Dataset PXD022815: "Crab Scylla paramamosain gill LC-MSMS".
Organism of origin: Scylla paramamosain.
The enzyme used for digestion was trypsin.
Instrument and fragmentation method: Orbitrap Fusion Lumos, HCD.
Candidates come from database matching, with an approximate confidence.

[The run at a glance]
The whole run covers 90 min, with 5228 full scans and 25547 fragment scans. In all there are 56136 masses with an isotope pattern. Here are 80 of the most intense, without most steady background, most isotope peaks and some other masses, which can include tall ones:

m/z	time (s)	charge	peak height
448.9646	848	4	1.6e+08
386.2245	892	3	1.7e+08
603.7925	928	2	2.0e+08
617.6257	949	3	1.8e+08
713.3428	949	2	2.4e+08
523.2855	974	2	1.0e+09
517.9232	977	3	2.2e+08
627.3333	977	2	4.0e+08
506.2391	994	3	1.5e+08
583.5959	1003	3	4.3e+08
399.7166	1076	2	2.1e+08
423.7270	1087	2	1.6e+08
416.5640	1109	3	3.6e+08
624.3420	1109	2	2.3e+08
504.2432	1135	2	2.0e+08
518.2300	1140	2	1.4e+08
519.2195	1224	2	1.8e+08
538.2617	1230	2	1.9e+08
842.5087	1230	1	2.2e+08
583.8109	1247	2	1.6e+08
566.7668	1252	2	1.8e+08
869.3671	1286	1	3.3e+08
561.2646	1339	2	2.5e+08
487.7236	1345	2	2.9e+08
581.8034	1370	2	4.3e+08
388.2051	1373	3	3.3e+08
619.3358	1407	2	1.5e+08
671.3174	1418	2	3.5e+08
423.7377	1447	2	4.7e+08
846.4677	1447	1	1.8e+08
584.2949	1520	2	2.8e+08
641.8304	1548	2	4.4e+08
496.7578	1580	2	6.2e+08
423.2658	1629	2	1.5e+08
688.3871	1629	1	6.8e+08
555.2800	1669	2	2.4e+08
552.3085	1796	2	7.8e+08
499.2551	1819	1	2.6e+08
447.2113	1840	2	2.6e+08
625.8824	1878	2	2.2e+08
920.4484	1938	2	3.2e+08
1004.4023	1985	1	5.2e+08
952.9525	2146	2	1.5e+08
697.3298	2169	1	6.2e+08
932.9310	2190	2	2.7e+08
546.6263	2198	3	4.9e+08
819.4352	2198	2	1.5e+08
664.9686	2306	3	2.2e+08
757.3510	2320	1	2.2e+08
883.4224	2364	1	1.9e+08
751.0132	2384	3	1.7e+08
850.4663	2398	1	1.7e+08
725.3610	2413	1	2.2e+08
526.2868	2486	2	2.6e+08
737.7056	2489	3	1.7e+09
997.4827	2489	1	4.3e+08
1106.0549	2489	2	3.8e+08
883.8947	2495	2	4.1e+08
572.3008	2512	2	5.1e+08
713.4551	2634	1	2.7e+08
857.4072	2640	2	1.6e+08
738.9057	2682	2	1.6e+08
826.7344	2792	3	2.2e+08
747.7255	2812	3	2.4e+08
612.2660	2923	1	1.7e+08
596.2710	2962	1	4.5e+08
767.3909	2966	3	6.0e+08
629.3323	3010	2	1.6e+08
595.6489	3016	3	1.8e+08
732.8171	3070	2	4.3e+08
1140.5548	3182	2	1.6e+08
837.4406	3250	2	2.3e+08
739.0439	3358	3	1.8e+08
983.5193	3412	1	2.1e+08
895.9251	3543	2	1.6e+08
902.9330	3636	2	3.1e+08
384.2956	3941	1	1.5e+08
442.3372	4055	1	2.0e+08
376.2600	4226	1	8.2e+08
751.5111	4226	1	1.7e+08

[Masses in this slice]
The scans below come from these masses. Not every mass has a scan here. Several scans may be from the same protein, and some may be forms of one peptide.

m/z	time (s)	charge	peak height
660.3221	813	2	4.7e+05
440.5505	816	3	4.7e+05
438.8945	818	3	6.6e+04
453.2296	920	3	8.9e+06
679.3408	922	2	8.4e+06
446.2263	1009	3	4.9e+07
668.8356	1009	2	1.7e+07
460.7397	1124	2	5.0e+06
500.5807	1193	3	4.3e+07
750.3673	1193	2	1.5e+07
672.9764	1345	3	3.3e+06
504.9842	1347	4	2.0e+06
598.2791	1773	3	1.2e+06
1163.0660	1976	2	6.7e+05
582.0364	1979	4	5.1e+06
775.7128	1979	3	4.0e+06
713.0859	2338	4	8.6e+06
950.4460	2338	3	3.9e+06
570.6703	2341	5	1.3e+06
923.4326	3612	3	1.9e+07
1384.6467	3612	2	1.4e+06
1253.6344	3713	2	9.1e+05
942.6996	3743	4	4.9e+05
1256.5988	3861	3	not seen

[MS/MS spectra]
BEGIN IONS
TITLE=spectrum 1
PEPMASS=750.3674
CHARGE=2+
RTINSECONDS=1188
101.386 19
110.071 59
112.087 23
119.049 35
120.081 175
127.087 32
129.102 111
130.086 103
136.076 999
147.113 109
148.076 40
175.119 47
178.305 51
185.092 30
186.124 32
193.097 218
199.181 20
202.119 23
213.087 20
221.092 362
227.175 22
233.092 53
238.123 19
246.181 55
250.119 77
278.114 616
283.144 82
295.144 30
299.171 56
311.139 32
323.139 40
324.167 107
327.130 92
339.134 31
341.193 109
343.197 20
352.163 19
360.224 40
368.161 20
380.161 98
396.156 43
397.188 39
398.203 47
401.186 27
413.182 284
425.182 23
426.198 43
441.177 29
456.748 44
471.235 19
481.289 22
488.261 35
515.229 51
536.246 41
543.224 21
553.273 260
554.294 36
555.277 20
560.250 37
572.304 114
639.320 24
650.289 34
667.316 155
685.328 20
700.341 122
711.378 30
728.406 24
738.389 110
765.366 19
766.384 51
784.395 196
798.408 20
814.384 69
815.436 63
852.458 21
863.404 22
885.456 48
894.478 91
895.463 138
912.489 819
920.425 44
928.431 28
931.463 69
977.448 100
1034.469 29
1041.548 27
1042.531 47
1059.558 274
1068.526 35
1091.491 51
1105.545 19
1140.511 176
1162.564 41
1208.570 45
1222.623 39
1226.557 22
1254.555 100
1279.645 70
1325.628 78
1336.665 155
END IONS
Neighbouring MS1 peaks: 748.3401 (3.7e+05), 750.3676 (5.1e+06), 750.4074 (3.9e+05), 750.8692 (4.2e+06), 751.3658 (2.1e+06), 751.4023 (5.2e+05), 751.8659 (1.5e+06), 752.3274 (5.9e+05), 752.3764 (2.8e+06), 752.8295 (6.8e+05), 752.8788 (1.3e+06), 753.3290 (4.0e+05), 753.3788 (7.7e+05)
Explained peaks: y1 = 147.113 | y2 = 246.181 | y3 = 360.224 | y5 = 572.304 | y6 = 728.406 | y7 = 815.436 | y8 = 912.489 | y8^2 = 456.748 | y9 = 1059.558 | y10 = 1222.623 | y11 = 1279.645 | y12 = 1336.665 | b2 = 221.092 | b3 = 278.114 | b4 = 441.177 | b8 = 928.431 | b10 = 1140.511 | b11 = 1254.555 | y1-H2O = 129.102 | y1-NH3 = 130.086 | y3-NH3 = 343.197 | y5-H2O = 554.294 | y5-NH3 = 555.277 | y6-NH3 = 711.378 | y7-NH3 = 798.408 | y8-H2O = 894.478 | y8-NH3 = 895.463 | y9-H2O = 1041.548 | y9-NH3 = 1042.531 | a2 = 193.097 | a3 = 250.119 | a4 = 413.182 | a11 = 1226.557 | PS internal = 185.092 | PD internal = 213.087 | YF-CO internal = 283.144 | YF internal = 311.139 | PDN internal = 327.130 | PSR internal = 341.193 | GYF internal = 368.161 | GGYF internal = 425.182 | PDNV internal = 426.198 | FPSR internal = 488.261 | PSRPD internal = 553.273 | PSRPDN internal = 667.316 | imm(R-NH3) = 112.087 | imm(F) = 120.081 | imm(Y) = 136.076
Rank 1: YGGYFPSRPDNVK
Confidence in the match: almost certain

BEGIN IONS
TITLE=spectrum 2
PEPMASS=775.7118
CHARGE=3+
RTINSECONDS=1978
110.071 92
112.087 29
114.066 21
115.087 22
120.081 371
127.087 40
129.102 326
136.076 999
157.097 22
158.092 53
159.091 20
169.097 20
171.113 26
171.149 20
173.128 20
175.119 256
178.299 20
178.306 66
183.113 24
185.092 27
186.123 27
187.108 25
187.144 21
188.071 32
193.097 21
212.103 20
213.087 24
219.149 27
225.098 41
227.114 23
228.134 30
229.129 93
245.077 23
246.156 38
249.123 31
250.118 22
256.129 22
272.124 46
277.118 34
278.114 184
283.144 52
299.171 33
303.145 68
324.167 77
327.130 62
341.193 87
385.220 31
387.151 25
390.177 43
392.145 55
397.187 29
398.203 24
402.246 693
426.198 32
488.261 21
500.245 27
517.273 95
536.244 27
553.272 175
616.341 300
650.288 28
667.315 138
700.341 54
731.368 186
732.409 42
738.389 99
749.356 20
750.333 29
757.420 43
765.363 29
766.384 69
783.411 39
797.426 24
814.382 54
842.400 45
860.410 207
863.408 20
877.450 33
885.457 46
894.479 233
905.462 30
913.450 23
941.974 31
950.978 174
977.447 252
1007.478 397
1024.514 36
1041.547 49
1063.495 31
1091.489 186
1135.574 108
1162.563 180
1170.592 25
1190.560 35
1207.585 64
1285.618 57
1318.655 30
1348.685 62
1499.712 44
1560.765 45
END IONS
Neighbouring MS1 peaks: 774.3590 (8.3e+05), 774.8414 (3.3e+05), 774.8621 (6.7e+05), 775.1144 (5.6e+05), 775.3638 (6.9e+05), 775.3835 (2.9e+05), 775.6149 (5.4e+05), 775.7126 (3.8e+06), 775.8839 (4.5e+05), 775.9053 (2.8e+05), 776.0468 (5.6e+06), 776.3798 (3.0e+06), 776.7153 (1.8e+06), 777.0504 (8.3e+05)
Explained peaks: y1 = 175.119 | y2 = 246.156 | y4 = 402.246 | y5 = 517.273 | y6 = 616.341 | y7 = 731.368 | y8 = 860.410 | y9 = 1007.478 | y10 = 1135.574 | y12 = 1348.685 | y14 = 1560.765 | y17^2 = 950.978 | y18^2 = 1024.514 | b3 = 278.114 | b7 = 765.363 | b9 = 977.447 | b10 = 1091.489 | b11 = 1190.560 | b12 = 1318.655 | y1-NH3 = 158.092 | y2-NH3 = 229.129 | y4-NH3 = 385.220 | y5-NH3 = 500.245 | y8-H2O = 842.400 | y17-H2O^2 = 941.974 | a3 = 250.118 | a10 = 1063.495 | a11 = 1162.563 | GV-CO internal = 129.102 | GV internal = 157.097 | VA internal = 171.113 | PS internal = 185.092 | PD internal = 213.087 | GVA internal = 228.134 | ED internal = 245.077 | FE-CO internal = 249.123 | VDG internal = 272.124 | FE internal = 277.118 | PDN internal = 327.130 | PSR internal = 341.193 | DVDG internal = 387.151 | FED internal = 392.145 | PDNV internal = 426.198 | FPSR internal = 488.261 | PSRPD internal = 553.272 | PSRPDN internal = 667.315 | imm(R-NH3) = 112.087 | imm(F) = 120.081 | imm(Y) = 136.076
Rank 1: GGYFPSRPDNVKFEDVDGVAR
Confidence in the match: almost certain

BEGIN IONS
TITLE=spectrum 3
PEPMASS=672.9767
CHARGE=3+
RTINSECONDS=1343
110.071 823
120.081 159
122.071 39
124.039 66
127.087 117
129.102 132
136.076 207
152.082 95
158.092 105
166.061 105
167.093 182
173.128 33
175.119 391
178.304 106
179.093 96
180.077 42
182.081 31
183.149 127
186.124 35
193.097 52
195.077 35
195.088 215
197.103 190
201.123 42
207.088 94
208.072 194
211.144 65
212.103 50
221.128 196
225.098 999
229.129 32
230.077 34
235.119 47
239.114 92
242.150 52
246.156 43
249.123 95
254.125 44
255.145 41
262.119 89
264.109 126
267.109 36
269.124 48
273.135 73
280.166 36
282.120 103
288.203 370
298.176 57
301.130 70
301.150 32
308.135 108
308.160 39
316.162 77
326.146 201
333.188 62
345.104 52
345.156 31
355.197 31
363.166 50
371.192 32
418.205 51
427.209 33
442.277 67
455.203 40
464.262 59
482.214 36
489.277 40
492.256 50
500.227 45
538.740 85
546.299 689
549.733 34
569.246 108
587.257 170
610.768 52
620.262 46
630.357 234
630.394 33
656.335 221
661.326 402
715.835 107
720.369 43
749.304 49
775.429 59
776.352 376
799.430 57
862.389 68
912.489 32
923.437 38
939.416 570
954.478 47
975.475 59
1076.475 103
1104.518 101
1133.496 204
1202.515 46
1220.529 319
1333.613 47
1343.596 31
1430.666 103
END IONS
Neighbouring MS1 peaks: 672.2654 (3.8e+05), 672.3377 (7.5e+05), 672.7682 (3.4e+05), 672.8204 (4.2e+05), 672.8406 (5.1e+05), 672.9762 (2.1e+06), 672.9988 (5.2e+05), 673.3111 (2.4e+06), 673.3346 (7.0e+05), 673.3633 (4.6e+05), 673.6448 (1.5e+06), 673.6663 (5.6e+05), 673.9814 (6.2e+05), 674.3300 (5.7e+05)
Explained peaks: y1 = 175.119 | y2 = 246.156 | y3 = 333.188 | y5 = 489.277 | y6 = 546.299 | y7 = 661.326 | y8 = 776.352 | y9 = 939.416 | y10 = 1076.475 | y10^2 = 538.740 | y11 = 1133.496 | y12 = 1220.529 | y12^2 = 610.768 | y13 = 1333.613 | y14 = 1430.666 | y14^2 = 715.835 | b2 = 225.098 | b3 = 326.146 | b5 = 587.257 | y1-NH3 = 158.092 | y2-NH3 = 229.129 | y3-NH3 = 316.162 | y12-H2O = 1202.515 | b2-H2O = 207.088 | b3-H2O = 308.135 | b4-H2O = 455.203 | b5-H2O = 569.246 | b9-H2O = 923.437 | a2 = 197.103 | GH-CO internal = 167.093 | LS-CO internal = 173.128 | PL-CO internal = 183.149 | GH internal = 195.088 | LS internal = 201.123 | PL internal = 211.144 | NP internal = 212.103 | TF-CO internal = 221.128 | DGG internal = 230.077 | HT internal = 239.114 | TF internal = 249.123 | FN internal = 262.119 | SGH-H2O internal = 264.109 | HY-CO internal = 273.135 | PLS-H2O internal = 280.166 | SGH internal = 282.120 | PLS internal = 298.176 | HY internal = 301.130 | GGVS internal = 301.150 | DDGG internal = 345.104 | TFN-H2O internal = 345.156 | PLSG internal = 355.197 | TFN internal = 363.166 | PLSGH internal = 492.256 | HTFN internal = 500.227 | imm(H) = 110.071 | imm(F) = 120.081 | imm(Y) = 136.076
Rank 1: SHTFNPLSGHYDDGGVSAR
Confidence in the match: almost certain

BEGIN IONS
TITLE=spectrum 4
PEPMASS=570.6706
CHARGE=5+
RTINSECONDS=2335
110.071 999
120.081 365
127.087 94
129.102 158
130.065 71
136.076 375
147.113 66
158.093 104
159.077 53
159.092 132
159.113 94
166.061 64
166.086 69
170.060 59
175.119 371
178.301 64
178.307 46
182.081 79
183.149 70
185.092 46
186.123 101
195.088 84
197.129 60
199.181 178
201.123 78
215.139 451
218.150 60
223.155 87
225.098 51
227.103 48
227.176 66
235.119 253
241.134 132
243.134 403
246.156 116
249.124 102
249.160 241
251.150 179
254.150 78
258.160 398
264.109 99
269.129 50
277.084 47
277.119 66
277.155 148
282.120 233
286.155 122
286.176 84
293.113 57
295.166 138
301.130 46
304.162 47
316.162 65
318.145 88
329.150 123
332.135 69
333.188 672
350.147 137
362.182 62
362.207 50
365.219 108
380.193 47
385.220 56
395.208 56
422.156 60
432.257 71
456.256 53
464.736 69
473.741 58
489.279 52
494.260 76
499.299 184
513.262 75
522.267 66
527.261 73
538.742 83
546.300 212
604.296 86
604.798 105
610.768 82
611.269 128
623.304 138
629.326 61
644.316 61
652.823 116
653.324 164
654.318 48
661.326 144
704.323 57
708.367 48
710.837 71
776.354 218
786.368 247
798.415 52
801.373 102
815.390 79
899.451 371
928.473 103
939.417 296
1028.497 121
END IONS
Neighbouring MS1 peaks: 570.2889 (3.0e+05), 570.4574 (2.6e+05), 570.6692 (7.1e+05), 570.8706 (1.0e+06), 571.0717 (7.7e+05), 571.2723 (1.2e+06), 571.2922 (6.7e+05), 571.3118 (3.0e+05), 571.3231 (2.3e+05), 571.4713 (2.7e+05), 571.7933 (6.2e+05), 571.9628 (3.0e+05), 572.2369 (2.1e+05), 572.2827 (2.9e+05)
Against scan 3, the neutral mass is about 832.41 Da heavier. Recurring here: scan 3's y3, y5, y6, y7, y8, y9, y10^2 and y12^2.
Explained peaks: y1 = 175.119 | y2 = 246.156 | y3 = 333.188 | y4 = 432.257 | y5 = 489.279 | y6 = 546.300 | y7 = 661.326 | y8 = 776.354 | y9 = 939.417 | y10^2 = 538.742 | y12^2 = 610.768 | b3 = 350.147 | y1-NH3 = 158.093 | y3-NH3 = 316.162 | b3-H2O = 332.135 | b11-H2O^2 = 644.316 | b18-H2O^2 = 1028.497 | a2 = 185.092 | SGH-H2O internal = 264.109 | SGH internal = 282.120 | HLE-H2O internal = 362.182 | HLE internal = 380.193 | imm(H) = 110.071 | imm(F) = 120.081 | imm(Y) = 136.076
Rank 1: DPHLEQLSHTFNPLSGHYDDGGVSAR
Confidence in the match: almost certain
Likely also present: LELYEEFAK [z=2] - y1 = 147.113 | y2 = 218.150 | b2 = 243.134 | y3 = 365.219 | y4 = 494.260 | y5 = 623.304 | y6 = 786.368 | y7 = 899.451

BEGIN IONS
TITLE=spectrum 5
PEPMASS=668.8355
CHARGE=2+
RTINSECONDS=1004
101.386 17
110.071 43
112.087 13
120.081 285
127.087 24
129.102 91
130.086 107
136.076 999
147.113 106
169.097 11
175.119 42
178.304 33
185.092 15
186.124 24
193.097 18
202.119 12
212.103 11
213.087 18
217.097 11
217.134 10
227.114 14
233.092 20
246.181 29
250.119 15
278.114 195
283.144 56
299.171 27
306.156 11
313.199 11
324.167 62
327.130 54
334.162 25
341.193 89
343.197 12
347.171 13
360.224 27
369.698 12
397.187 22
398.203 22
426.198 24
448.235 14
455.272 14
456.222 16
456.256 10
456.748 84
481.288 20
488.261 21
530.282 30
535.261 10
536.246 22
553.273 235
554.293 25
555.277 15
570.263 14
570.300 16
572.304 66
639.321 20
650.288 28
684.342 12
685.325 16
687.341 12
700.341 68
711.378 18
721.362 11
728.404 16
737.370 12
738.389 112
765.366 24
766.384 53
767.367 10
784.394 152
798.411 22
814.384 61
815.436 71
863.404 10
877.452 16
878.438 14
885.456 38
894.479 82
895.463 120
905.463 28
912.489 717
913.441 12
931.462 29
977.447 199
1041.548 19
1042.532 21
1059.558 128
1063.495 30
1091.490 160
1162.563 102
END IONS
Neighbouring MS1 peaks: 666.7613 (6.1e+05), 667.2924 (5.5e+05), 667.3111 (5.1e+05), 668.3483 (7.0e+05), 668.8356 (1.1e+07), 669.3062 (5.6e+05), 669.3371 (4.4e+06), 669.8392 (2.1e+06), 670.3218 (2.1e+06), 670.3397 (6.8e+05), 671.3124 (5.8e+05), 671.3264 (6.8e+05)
Compared with scan 1, this peptide measures about 163.06 Da lighter. The peaks in common include scan 1's y2, y3, y5, y6, y7, y8, y8^2 and y9. Moved by the same mass: scan 1's b4 to 278.114 (b3 here), b8 to 765.366 (b7 here), b10 to 977.447 (b9 here), b11 to 1091.490 (b10 here).
Explained peaks: y1 = 147.113 | y2 = 246.181 | y3 = 360.224 | y5 = 572.304 | y6 = 728.404 | y7 = 815.436 | y8 = 912.489 | y8^2 = 456.748 | y9 = 1059.558 | y9^2 = 530.282 | b3 = 278.114 | b7 = 765.366 | b9 = 977.447 | b10 = 1091.490 | y1-H2O = 129.102 | y1-NH3 = 130.086 | y3-NH3 = 343.197 | y5-H2O = 554.293 | y5-NH3 = 555.277 | y6-NH3 = 711.378 | y7-NH3 = 798.411 | y8-H2O = 894.479 | y8-NH3 = 895.463 | y8-NH3^2 = 448.235 | y9-H2O = 1041.548 | y9-NH3 = 1042.532 | a3 = 250.119 | a7 = 737.370 | a10 = 1063.495 | PS internal = 185.092 | PD internal = 213.087 | PDN internal = 327.130 | PSR internal = 341.193 | PDNV internal = 426.198 | SRPD internal = 456.222 | FPSR internal = 488.261 | PSRPD internal = 553.273 | imm(R-NH3) = 112.087 | imm(F) = 120.081 | imm(Y) = 136.076
Rank 1: GGYFPSRPDNVK
Confidence in the match: almost certain

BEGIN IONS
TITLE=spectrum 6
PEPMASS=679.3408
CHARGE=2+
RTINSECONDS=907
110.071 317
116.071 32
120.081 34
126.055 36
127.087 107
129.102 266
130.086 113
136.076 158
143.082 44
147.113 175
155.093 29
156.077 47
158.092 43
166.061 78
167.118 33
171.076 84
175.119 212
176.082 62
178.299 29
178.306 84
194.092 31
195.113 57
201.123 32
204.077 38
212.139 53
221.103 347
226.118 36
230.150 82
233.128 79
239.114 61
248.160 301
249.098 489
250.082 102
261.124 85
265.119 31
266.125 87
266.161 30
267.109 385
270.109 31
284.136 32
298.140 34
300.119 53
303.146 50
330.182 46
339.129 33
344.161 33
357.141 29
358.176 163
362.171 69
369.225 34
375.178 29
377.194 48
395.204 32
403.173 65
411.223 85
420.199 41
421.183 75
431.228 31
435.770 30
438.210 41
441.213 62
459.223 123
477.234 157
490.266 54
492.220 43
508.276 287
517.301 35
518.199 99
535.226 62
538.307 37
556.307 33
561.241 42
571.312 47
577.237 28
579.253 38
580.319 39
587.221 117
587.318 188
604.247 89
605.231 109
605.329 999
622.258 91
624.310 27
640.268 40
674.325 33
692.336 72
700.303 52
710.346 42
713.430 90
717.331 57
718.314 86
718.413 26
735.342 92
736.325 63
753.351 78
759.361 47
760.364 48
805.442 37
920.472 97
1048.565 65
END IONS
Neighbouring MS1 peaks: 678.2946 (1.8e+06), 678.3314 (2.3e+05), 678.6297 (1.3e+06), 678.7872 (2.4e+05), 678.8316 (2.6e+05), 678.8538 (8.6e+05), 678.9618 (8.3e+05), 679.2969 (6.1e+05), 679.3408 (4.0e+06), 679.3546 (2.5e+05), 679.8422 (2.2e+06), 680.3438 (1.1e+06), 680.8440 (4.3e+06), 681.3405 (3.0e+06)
Explained peaks: y1 = 147.113 | y2 = 248.160 | y3 = 411.223 | y4 = 508.276 | y5 = 605.329 | y6 = 718.413 | y7 = 805.442 | y8 = 920.472 | b2 = 267.109 | b3 = 438.210 | b5 = 640.268 | b6 = 753.351 | y1-H2O = 129.102 | y1-NH3 = 130.086 | y2-H2O = 230.150 | y4-H2O = 490.266 | y5-H2O = 587.318 | b2-H2O = 249.098 | b3-H2O = 420.199 | b3-NH3 = 421.183 | b4-H2O = 535.226 | b5-H2O = 622.258 | b6-H2O = 735.342 | b6-NH3 = 736.325 | a2 = 239.114 | PP-CO internal = 167.118 | PP internal = 195.113 | SL internal = 201.123 | PY-CO internal = 233.128 | PY internal = 261.124 | YT internal = 265.119 | PYT-H2O internal = 344.161 | PPY internal = 358.176 | PYT internal = 362.171 | PPYT internal = 459.223 | imm(H) = 110.071 | imm(Y) = 136.076
Rank 1: EHK(+43.01)DSLPPYTK
Confidence in the match: highly likely

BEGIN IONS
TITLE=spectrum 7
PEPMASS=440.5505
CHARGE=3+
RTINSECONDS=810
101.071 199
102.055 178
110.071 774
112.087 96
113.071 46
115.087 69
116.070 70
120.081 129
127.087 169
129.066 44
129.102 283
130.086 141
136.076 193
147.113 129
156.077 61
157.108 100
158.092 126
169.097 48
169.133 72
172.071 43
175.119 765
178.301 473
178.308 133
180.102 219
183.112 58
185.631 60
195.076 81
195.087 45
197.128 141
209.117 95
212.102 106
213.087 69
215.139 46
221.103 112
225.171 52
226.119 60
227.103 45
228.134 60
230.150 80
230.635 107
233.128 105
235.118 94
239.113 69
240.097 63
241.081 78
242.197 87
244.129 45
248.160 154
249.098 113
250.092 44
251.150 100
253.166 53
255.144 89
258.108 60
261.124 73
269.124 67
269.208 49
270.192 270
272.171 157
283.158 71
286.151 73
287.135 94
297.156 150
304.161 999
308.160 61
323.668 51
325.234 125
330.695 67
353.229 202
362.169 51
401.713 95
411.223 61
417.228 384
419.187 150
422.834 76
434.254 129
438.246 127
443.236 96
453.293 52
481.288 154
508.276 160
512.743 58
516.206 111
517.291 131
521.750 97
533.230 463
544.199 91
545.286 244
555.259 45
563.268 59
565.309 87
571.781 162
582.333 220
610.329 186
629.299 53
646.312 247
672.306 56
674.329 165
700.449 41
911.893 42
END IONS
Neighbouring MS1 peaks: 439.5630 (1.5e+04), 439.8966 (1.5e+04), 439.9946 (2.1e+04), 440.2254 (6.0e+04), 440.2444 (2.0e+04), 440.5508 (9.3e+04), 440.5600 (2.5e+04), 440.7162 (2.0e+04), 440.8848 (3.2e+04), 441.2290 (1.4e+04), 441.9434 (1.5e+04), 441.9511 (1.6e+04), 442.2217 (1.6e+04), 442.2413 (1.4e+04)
Explained peaks: y1 = 175.119 | y2 = 304.161 | y3 = 419.187 | y4 = 533.230 | y5 = 646.312 | b2 = 270.192 | b3 = 417.228 | b3^2 = 209.117 | b4 = 545.286 | b5 = 674.329 | y1-H2O = 157.108 | y1-NH3 = 158.092 | y2-H2O = 286.151 | y2-NH3 = 287.135 | y4-NH3 = 516.206 | b2-NH3 = 253.166 | b2-NH3^2 = 127.087 | b3-CH4SO = 353.229 | b4-CH4SO = 481.288 | b5-CH4SO = 610.329 | a2 = 242.197 | a4 = 517.291 | imm(Q) = 101.071 | imm(E) = 102.055 | imm(R-NH3) = 112.087
Rank 1: RLM(+15.99)QELNDER
Confidence in the match: almost certain

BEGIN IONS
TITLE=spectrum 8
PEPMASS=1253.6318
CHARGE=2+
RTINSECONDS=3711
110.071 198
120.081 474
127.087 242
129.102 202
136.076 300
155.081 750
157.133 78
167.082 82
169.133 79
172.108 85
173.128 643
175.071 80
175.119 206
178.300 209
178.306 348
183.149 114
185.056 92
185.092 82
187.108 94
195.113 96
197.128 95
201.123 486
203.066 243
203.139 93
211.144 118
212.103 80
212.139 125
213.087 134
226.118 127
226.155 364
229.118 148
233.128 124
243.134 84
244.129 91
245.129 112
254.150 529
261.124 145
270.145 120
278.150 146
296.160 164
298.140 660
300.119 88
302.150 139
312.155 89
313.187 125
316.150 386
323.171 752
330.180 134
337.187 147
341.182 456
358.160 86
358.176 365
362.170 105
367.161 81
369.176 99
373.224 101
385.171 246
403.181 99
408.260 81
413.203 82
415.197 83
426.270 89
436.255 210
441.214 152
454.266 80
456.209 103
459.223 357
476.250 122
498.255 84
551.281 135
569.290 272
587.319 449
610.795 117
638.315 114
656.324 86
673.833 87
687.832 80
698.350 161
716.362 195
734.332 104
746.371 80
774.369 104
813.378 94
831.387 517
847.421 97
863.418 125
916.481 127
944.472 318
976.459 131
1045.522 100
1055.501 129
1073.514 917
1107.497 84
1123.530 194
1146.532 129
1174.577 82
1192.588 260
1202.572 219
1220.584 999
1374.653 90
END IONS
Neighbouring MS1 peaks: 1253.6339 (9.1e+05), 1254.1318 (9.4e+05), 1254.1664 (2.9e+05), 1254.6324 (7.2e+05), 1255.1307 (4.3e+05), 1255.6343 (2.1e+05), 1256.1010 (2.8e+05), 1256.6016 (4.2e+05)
Explained peaks: y2 = 203.139 | b2 = 203.066 | b3 = 316.150 | b4 = 413.203 | b7 = 774.369 | b10 = 1146.532 | b2-H2O = 185.056 | b3-H2O = 298.140 | a2 = 175.071 | a7 = 746.371 | imm(F) = 120.081 | imm(Y) = 136.076
Rank 1: DSLPPYTKEDLEFPGVSIDSIAL
Confidence in the match: more likely than not

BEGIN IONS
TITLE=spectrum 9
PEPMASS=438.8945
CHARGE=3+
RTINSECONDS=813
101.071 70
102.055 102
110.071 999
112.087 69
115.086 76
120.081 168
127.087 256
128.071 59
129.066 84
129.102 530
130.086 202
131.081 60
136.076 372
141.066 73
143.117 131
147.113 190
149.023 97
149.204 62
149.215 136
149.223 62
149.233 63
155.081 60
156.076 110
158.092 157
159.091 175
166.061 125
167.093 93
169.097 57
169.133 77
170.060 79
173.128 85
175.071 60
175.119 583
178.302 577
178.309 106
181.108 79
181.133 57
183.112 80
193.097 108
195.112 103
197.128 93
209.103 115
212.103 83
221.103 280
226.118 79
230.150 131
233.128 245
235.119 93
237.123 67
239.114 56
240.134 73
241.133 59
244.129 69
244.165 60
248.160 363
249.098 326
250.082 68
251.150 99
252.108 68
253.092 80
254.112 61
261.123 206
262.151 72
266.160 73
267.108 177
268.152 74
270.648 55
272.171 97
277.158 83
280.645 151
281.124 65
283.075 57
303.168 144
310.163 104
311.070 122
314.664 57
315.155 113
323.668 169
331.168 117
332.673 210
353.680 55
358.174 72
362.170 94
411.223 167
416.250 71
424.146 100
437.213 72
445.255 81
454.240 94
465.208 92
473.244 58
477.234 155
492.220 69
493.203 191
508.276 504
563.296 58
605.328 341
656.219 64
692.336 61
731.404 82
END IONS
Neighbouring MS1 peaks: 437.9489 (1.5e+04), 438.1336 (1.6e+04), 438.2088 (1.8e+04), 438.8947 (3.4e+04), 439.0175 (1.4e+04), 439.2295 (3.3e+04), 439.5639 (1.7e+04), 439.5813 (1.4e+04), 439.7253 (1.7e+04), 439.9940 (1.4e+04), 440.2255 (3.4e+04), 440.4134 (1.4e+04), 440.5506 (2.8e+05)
Relative to scan 6, the neutral mass is about 43.01 Da lighter. The peaks in common include that scan's b2, y1, y2, y3, y4 and y5.
Explained peaks: y1 = 147.113 | y2 = 248.160 | y3 = 411.223 | y4 = 508.276 | y5 = 605.328 | y5^2 = 303.168 | b2 = 267.108 | y1-H2O = 129.102 | y1-NH3 = 130.086 | y2-H2O = 230.150 | b2-H2O = 249.098 | b4-H2O = 492.220 | b4-NH3 = 493.203 | b6-H2O = 692.336 | a1 = 102.055 | a2 = 239.114 | PPY internal = 358.174 | PYT internal = 362.170 | imm(H) = 110.071 | imm(Y) = 136.076
Rank 1: EHKDSLPPYTK
Confidence in the match: highly likely

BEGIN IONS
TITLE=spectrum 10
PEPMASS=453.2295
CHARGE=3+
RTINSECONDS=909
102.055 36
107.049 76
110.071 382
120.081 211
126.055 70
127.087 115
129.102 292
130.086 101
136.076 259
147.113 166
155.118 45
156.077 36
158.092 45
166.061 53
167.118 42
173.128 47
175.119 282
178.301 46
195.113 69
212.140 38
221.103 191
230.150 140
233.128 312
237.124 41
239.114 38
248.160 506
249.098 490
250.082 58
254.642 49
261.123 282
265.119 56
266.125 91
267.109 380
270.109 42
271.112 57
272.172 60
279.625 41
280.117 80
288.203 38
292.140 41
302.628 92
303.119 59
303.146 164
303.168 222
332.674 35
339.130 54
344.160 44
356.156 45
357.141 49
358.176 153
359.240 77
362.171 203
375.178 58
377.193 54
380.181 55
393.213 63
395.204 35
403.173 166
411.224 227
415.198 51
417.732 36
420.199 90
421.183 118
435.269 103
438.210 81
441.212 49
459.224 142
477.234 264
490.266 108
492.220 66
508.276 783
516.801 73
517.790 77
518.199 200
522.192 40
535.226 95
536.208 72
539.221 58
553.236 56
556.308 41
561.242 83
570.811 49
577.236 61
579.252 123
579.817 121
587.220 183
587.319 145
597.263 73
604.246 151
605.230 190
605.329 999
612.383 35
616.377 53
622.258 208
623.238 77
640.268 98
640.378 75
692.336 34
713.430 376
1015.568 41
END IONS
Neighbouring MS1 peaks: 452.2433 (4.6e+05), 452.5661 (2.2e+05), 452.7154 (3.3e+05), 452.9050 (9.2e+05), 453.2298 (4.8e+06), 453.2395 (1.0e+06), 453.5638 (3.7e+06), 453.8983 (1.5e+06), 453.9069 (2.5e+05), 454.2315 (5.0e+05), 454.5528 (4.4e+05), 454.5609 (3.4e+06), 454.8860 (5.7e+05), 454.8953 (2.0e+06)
The same neutral mass as scan 6, at another charge and at about the same time. Recurring here: scan 6's b2, b3, b5, y1, y2, y3, y4 and y5.
Explained peaks: y1 = 147.113 | y2 = 248.160 | y3 = 411.224 | y4 = 508.276 | y4^2 = 254.642 | y5 = 605.329 | y5^2 = 303.168 | b2 = 267.109 | b3 = 438.210 | b4 = 553.236 | b5 = 640.268 | y1-H2O = 129.102 | y1-NH3 = 130.086 | y2-H2O = 230.150 | y3-H2O = 393.213 | y4-H2O = 490.266 | y5-H2O = 587.319 | b2-H2O = 249.098 | b3-H2O = 420.199 | b3-NH3 = 421.183 | b4-H2O = 535.226 | b4-NH3 = 536.208 | b5-H2O = 622.258 | b5-NH3 = 623.238 | a1 = 102.055 | a2 = 239.114 | PP-CO internal = 167.118 | PP internal = 195.113 | PY-CO internal = 233.128 | YT-CO internal = 237.124 | PY internal = 261.123 | YT internal = 265.119 | PYT-H2O internal = 344.160 | PPY internal = 358.176 | PYT internal = 362.171 | PPYT internal = 459.224 | imm(H) = 110.071 | imm(Y) = 136.076
Rank 1: EHK(+43.01)DSLPPYTK
Confidence in the match: highly likely

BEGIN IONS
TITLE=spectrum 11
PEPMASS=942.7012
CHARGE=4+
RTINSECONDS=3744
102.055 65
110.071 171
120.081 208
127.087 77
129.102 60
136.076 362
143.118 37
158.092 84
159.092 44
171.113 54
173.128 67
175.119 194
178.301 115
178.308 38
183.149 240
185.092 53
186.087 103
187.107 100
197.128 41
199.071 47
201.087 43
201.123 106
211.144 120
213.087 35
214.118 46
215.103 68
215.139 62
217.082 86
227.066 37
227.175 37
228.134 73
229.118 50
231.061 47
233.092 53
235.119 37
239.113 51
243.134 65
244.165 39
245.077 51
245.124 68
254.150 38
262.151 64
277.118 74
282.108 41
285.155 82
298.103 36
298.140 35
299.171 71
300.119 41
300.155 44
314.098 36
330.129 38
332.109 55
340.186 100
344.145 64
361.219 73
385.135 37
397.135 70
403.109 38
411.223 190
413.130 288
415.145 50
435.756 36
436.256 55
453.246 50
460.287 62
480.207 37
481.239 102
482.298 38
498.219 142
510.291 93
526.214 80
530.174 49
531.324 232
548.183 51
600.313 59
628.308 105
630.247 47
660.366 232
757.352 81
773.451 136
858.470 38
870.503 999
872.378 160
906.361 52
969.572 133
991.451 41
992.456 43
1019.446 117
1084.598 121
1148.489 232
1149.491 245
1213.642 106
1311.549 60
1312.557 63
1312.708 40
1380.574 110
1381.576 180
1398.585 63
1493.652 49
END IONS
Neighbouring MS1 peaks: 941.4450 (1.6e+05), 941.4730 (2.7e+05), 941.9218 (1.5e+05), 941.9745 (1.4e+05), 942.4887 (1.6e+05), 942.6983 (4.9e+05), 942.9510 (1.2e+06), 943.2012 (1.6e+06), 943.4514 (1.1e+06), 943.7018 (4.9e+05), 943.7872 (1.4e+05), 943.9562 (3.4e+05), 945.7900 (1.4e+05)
Explained peaks: y1 = 175.119 | y2 = 262.151 | y6 = 660.366 | y7 = 773.451 | y8 = 870.503 | y8^2 = 435.756 | y9 = 969.572 | y10 = 1084.598 | y11 = 1213.642 | y12 = 1312.708 | b2 = 243.134 | b4 = 481.239 | b5 = 628.308 | b6 = 757.352 | b7 = 872.378 | b8 = 1019.446 | b9 = 1148.489 | b10 = 1311.549 | b11 = 1398.585 | y1-NH3 = 158.092 | y2-NH3 = 245.124 | b11-H2O = 1380.574 | b12-H2O = 1493.652 | a2 = 215.139 | a4 = 453.246 | a5 = 600.313 | a8 = 991.451 | AV-CO internal = 143.118 | AV internal = 171.113 | SL-CO internal = 173.128 | PI-CO internal = 183.149 | NA internal = 186.087 | VD-CO internal = 187.107 | VP internal = 197.128 | DT-H2O internal = 199.071 | SL internal = 201.123 | PI internal = 211.144 | VD internal = 215.103 | DT internal = 217.082 | ED-H2O internal = 227.066 | LI internal = 227.175 | IN internal = 228.134 | VE internal = 229.118 | DD internal = 231.061 | TH internal = 239.113 | ED internal = 245.077 | FE internal = 277.118 | NAV internal = 285.155 | INA internal = 299.171 | IDA internal = 300.155 | DDT-H2O internal = 314.098 | VDD internal = 330.129 | DDT internal = 332.109 | DVE internal = 344.145 | imm(E) = 102.055 | imm(H) = 110.071 | imm(F) = 120.081 | imm(Y) = 136.076 | a8 iso1 = 992.456 | b9 iso1 = 1149.491 | b10 iso1 = 1312.557 | b11-H2O iso1 = 1381.576
Rank 1: LETHFEDFEYSLINAVDDTTDVEDVPIDAVISR
Confidence in the match: almost certain

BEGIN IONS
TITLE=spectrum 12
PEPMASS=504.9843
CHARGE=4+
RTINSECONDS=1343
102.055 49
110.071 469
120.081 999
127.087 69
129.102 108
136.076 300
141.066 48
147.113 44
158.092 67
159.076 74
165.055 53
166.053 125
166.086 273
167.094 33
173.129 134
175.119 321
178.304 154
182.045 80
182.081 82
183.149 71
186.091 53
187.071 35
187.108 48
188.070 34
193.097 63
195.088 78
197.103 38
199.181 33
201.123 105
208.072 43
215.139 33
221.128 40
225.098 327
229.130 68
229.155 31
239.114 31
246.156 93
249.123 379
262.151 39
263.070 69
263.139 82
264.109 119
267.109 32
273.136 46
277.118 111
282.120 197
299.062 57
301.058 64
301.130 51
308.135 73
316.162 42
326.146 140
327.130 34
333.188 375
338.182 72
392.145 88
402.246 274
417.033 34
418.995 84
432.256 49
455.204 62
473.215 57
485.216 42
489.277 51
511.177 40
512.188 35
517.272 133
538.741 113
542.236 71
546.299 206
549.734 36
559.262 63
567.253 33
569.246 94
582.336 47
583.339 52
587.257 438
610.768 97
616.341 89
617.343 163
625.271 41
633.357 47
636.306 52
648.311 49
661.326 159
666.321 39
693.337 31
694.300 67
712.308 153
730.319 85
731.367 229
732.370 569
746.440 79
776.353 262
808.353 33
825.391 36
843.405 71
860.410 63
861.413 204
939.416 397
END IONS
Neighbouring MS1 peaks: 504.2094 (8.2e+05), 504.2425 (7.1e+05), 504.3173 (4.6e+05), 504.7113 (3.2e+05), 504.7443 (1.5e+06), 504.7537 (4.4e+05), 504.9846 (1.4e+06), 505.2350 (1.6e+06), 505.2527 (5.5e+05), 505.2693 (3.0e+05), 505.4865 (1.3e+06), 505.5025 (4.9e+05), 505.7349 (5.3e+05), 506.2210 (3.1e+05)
Same neutral mass as scan 3, in a different charge state and at about the same time. Shared peaks include scan 3's y3, y5, y6, y7, y8, y9, y10^2 and y12^2.
Explained peaks: y1 = 175.119 | y2 = 246.156 | y3 = 333.188 | y4 = 432.256 | y5 = 489.277 | y6 = 546.299 | y7 = 661.326 | y8 = 776.353 | y9 = 939.416 | y10^2 = 538.741 | y11^2 = 567.253 | y12^2 = 610.768 | b2 = 225.098 | b3 = 326.146 | b4 = 473.215 | b5 = 587.257 | y1-NH3 = 158.092 | y2-NH3 = 229.130 | y3-NH3 = 316.162 | b3-H2O = 308.135 | b4-H2O = 455.204 | b5-H2O = 569.246 | a2 = 197.103 | a5 = 559.262 | SA-H2O internal = 141.066 | SA internal = 159.076 | GH-CO internal = 167.094 | LS-CO internal = 173.129 | VS internal = 187.108 | GH internal = 195.088 | LS internal = 201.123 | TF-CO internal = 221.128 | HT internal = 239.114 | TF internal = 249.123 | SGH-H2O internal = 264.109 | HY-CO internal = 273.136 | SGH internal = 282.120 | HY internal = 301.130 | imm(H) = 110.071 | imm(F) = 120.081 | imm(Y) = 136.076
Rank 1: SHTFNPLSGHYDDGGVSAR
Confidence in the match: almost certain

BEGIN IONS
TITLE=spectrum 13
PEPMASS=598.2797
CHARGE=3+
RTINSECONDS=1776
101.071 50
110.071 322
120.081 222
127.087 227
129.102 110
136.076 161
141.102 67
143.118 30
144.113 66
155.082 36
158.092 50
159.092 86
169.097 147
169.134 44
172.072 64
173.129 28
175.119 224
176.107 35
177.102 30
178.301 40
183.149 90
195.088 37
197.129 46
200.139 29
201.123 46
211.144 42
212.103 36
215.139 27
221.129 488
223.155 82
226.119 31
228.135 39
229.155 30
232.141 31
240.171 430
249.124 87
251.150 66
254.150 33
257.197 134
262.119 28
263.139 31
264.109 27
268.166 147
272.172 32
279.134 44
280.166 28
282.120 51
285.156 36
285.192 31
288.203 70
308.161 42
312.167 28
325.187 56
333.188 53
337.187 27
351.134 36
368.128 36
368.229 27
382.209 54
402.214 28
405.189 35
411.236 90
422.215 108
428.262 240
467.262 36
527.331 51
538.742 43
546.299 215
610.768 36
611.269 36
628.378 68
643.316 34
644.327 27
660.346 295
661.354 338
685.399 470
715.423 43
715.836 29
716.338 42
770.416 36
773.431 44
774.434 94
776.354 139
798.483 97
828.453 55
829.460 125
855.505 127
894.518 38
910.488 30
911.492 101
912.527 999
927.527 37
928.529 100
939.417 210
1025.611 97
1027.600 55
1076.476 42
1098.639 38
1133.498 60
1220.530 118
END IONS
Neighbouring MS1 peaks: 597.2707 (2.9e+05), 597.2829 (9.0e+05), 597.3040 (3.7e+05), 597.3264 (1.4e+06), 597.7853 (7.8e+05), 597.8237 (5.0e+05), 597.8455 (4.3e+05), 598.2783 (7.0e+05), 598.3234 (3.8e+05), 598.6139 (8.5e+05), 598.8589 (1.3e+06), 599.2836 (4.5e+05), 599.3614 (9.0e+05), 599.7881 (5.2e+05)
Compared with scan 12, this peptide measures about 224.09 Da lighter. Recurring here: that scan's y1, y3, y6, y8, y9, y10^2 and y12^2. Moved by the same mass: that scan's b4 to 249.124 (b2 here).
Explained peaks: y1 = 175.119 | y3 = 333.188 | y6 = 546.299 | y8 = 776.354 | y9 = 939.417 | y10 = 1076.476 | y10^2 = 538.742 | y11 = 1133.498 | y12 = 1220.530 | y12^2 = 610.768 | y14^2 = 715.836 | b2 = 249.124 | y1-NH3 = 158.092 | a2 = 221.129 | SGH-H2O internal = 264.109 | SGH internal = 282.120 | NPL internal = 325.187 | imm(H) = 110.071 | imm(F) = 120.081 | imm(Y) = 136.076 | y12^2 iso1 = 611.269 | y14^2 iso1 = 716.338
Rank 1: TFNPLSGHYDDGGVSAR
Confidence in the match: almost certain

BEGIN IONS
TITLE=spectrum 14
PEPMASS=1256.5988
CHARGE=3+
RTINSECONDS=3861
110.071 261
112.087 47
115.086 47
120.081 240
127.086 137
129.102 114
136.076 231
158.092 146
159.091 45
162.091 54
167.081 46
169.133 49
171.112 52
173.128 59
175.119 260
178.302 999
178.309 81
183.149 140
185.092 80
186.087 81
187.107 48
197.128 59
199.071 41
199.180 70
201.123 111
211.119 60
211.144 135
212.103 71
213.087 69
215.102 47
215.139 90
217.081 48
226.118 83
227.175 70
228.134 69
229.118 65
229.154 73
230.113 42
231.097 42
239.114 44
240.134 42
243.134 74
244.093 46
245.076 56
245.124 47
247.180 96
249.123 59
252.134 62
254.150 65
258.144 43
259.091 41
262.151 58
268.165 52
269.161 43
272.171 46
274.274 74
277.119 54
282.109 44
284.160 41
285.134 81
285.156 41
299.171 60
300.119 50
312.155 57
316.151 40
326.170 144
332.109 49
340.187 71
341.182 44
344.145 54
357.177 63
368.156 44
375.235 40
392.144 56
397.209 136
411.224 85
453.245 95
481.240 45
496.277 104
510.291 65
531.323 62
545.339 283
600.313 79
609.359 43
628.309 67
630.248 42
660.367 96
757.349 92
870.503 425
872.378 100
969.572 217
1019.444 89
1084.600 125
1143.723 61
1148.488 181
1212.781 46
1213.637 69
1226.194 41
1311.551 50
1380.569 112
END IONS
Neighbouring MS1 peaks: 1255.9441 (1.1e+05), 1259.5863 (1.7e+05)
Same neutral mass as scan 11, in a different charge state, but 2 min later. The peaks in common include scan 11's b10, y1, y2, y6, y8, y9, y10 and y11.
Explained peaks: y1 = 175.119 | y2 = 262.151 | y3 = 375.235 | y5 = 545.339 | y6 = 660.367 | y8 = 870.503 | y9 = 969.572 | y10 = 1084.600 | y11 = 1213.637 | b2 = 243.134 | b4 = 481.240 | b5 = 628.309 | b6 = 757.349 | b7 = 872.378 | b8 = 1019.444 | b9 = 1148.488 | b10 = 1311.551 | y1-NH3 = 158.092 | y2-NH3 = 245.124 | b3-H2O = 326.170 | b11-H2O = 1380.569 | a2 = 215.139 | a4 = 453.245 | a5 = 600.313 | NAV internal = 285.156 | INA internal = 299.171 | DVP internal = 312.155 | TDV internal = 316.151 | DDT internal = 332.109 | DVE internal = 344.145 | ETH internal = 368.156 | FED internal = 392.144 | PIDA internal = 397.209 | PIDAV internal = 496.277 | PIDAVI internal = 609.359 | imm(H) = 110.071 | imm(R-NH3) = 112.087 | imm(F) = 120.081 | imm(Y) = 136.076
Rank 1: LETHFEDFEYSLINAVDDTTDVEDVPIDAVISR
Confidence in the match: almost certain

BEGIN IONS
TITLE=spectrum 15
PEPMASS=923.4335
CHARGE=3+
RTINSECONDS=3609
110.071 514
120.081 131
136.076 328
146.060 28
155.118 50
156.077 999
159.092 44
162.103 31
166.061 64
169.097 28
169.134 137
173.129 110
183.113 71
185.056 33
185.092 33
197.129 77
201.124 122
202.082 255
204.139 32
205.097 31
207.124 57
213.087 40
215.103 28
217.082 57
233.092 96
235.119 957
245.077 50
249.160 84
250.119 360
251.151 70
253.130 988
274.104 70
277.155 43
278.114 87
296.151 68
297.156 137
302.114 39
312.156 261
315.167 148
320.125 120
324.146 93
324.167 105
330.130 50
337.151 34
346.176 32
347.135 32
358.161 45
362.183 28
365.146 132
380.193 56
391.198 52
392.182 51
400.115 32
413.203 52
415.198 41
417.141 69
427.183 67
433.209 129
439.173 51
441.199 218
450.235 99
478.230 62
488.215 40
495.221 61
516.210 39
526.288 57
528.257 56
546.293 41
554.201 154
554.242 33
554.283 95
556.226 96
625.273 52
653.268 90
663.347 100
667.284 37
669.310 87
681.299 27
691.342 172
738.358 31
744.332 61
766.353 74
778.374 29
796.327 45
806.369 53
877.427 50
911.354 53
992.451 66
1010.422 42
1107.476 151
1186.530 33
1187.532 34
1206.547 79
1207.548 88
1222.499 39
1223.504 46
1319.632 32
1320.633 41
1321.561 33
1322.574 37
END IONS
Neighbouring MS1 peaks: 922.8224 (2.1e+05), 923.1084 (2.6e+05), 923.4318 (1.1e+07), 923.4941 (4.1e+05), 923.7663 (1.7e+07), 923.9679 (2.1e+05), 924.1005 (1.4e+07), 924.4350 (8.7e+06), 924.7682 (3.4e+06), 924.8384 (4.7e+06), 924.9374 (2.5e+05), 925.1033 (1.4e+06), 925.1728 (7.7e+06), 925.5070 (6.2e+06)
Explained peaks: y1 = 156.077 | y2 = 253.130 | y3 = 324.167 | y5 = 528.257 | y7 = 744.332 | y11 = 1186.530 | b2 = 201.124 | b3 = 315.167 | b4 = 478.230 | y2-H2O = 235.119 | b2-H2O = 183.113 | b3-H2O = 297.156 | a2 = 173.129 | a4 = 450.235 | SEG internal = 274.104 | DPV internal = 312.156 | DDV internal = 330.130 | SNY-H2O internal = 347.135 | DEL internal = 358.161 | ELH-H2O internal = 362.183 | SNY internal = 365.146 | ELH internal = 380.193 | NYL internal = 391.198 | YLD internal = 392.182 | WDD internal = 417.141 | DPVD internal = 427.183 | HWD internal = 439.173 | PVDE internal = 441.199 | DELH internal = 495.221 | WDDV internal = 516.210 | HWDD internal = 554.201 | PVDEL internal = 554.283 | PVDELH internal = 691.342 | imm(H) = 110.071 | imm(F) = 120.081 | imm(Y) = 136.076 | imm(W) = 159.092 | y11 iso1 = 1187.532
Rank 1: LSNYLDPVDELHWDDVISEGFAPH
Confidence in the match: highly likely

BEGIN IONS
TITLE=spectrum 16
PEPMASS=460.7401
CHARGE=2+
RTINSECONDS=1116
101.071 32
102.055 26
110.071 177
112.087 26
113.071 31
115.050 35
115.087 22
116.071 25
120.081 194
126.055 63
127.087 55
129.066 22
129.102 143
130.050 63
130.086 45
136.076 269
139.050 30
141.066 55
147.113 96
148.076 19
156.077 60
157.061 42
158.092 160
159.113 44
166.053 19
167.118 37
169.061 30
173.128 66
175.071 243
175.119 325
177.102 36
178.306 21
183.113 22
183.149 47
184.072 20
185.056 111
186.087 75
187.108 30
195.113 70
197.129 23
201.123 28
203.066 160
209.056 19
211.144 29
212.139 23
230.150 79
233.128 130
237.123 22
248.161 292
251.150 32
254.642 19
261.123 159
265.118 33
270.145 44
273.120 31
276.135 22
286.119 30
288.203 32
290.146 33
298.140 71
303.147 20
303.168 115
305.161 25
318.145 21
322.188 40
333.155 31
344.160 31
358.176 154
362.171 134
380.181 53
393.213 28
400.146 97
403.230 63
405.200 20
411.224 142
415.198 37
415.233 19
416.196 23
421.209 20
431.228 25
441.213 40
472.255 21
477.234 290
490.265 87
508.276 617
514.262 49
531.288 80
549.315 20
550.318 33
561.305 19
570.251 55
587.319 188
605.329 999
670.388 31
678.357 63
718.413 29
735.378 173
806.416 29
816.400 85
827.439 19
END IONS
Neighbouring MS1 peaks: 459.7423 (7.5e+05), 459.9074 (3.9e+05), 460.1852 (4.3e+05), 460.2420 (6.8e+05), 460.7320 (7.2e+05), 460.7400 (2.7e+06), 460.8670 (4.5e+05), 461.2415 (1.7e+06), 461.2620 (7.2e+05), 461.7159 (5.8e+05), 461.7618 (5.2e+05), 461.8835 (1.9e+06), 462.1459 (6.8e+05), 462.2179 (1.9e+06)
Relative to scan 9, this peptide measures about 394.20 Da lighter. Recurring here: scan 9's y1, y2, y3, y4, y5 and y5^2.
Explained peaks: y1 = 147.113 | y2 = 248.161 | y3 = 411.224 | y4 = 508.276 | y4^2 = 254.642 | y5 = 605.329 | y5^2 = 303.168 | y6 = 718.413 | y7^2 = 403.230 | b2 = 203.066 | y1-H2O = 129.102 | y1-NH3 = 130.086 | y2-H2O = 230.150 | y3-H2O = 393.213 | y4-H2O = 490.265 | y5-H2O = 587.319 | b2-H2O = 185.056 | b3-H2O = 298.140 | a2 = 175.071 | PP-CO internal = 167.118 | SL-CO internal = 173.128 | SL-H2O internal = 183.113 | LP-CO internal = 183.149 | PP internal = 195.113 | SL internal = 201.123 | LP internal = 211.144 | PY-CO internal = 233.128 | YT-CO internal = 237.123 | PY internal = 261.123 | YT internal = 265.118 | PYT-H2O internal = 344.160 | PPY internal = 358.176 | PYT internal = 362.171 | imm(Y) = 136.076
Rank 1: DSLPPYTK
Confidence in the match: almost certain

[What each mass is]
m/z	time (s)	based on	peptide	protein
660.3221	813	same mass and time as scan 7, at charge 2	RLM(+15.99)QELNDER	Tyrosinase copper-binding domain-containing protein (A0AAW0T582)
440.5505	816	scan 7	RLM(+15.99)QELNDER	Tyrosinase copper-binding domain-containing protein (A0AAW0T582)
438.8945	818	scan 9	EHKDSLPPYTK	Tyrosinase copper-binding domain-containing protein (A0AAW0T582)
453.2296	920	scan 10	EHK(+43.01)DSLPPYTK	Tyrosinase copper-binding domain-containing protein (A0AAW0T582)
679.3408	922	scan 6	EHK(+43.01)DSLPPYTK	Tyrosinase copper-binding domain-containing protein (A0AAW0T582)
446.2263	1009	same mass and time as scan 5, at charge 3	GGYFPSRPDNVK	Tyrosinase copper-binding domain-containing protein (A0AAW0T582)
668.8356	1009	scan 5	GGYFPSRPDNVK	Tyrosinase copper-binding domain-containing protein (A0AAW0T582)
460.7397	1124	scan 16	DSLPPYTK	Tyrosinase copper-binding domain-containing protein (A0AAW0T582)
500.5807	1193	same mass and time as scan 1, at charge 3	YGGYFPSRPDNVK	Tyrosinase copper-binding domain-containing protein (A0AAW0T582)
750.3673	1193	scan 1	YGGYFPSRPDNVK	Tyrosinase copper-binding domain-containing protein (A0AAW0T582)
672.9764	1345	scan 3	SHTFNPLSGHYDDGGVSAR	Tyrosinase copper-binding domain-containing protein (A0AAW0T582)
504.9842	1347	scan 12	SHTFNPLSGHYDDGGVSAR	Tyrosinase copper-binding domain-containing protein (A0AAW0T582)
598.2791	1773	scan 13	TFNPLSGHYDDGGVSAR	Tyrosinase copper-binding domain-containing protein (A0AAW0T582)
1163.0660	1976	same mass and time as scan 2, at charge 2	GGYFPSRPDNVKFEDVDGVAR	Tyrosinase copper-binding domain-containing protein (A0AAW0T582)
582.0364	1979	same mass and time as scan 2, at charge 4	GGYFPSRPDNVKFEDVDGVAR	Tyrosinase copper-binding domain-containing protein (A0AAW0T582)
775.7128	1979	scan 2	GGYFPSRPDNVKFEDVDGVAR	Tyrosinase copper-binding domain-containing protein (A0AAW0T582)
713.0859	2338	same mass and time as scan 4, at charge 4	DPHLEQLSHTFNPLSGHYDDGGVSAR	Tyrosinase copper-binding domain-containing protein (A0AAW0T582)
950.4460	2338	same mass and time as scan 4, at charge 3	DPHLEQLSHTFNPLSGHYDDGGVSAR	Tyrosinase copper-binding domain-containing protein (A0AAW0T582)
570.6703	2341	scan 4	DPHLEQLSHTFNPLSGHYDDGGVSAR	Tyrosinase copper-binding domain-containing protein (A0AAW0T582)
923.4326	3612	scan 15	LSNYLDPVDELHWDDVISEGFAPH	Tyrosinase copper-binding domain-containing protein (A0AAW0T582)
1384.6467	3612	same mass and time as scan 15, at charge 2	LSNYLDPVDELHWDDVISEGFAPH	Tyrosinase copper-binding domain-containing protein (A0AAW0T582)
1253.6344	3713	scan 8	DSLPPYTKEDLEFPGVSIDSIAL (uncertain)	Tyrosinase copper-binding domain-containing protein (A0AAW0T582), if the peptide is right
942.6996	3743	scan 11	LETHFEDFEYSLINAVDDTTDVEDVPIDAVISR	Tyrosinase copper-binding domain-containing protein (A0AAW0T582)
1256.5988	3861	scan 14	LETHFEDFEYSLINAVDDTTDVEDVPIDAVISR	Tyrosinase copper-binding domain-containing protein (A0AAW0T582)

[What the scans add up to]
- Scans 1, 2, 3, 4, 5, 6, 7, 9, 10, 11, 12, 13, 14, 15 and 16: 11 peptides of Tyrosinase copper-binding domain-containing protein (O3P69_015363, A0AAW0T582). These scans cover residues 51-86, 259-282, 287-308, 416-426 and 445-477 of its 676 residues. Scan 8 may belong here too.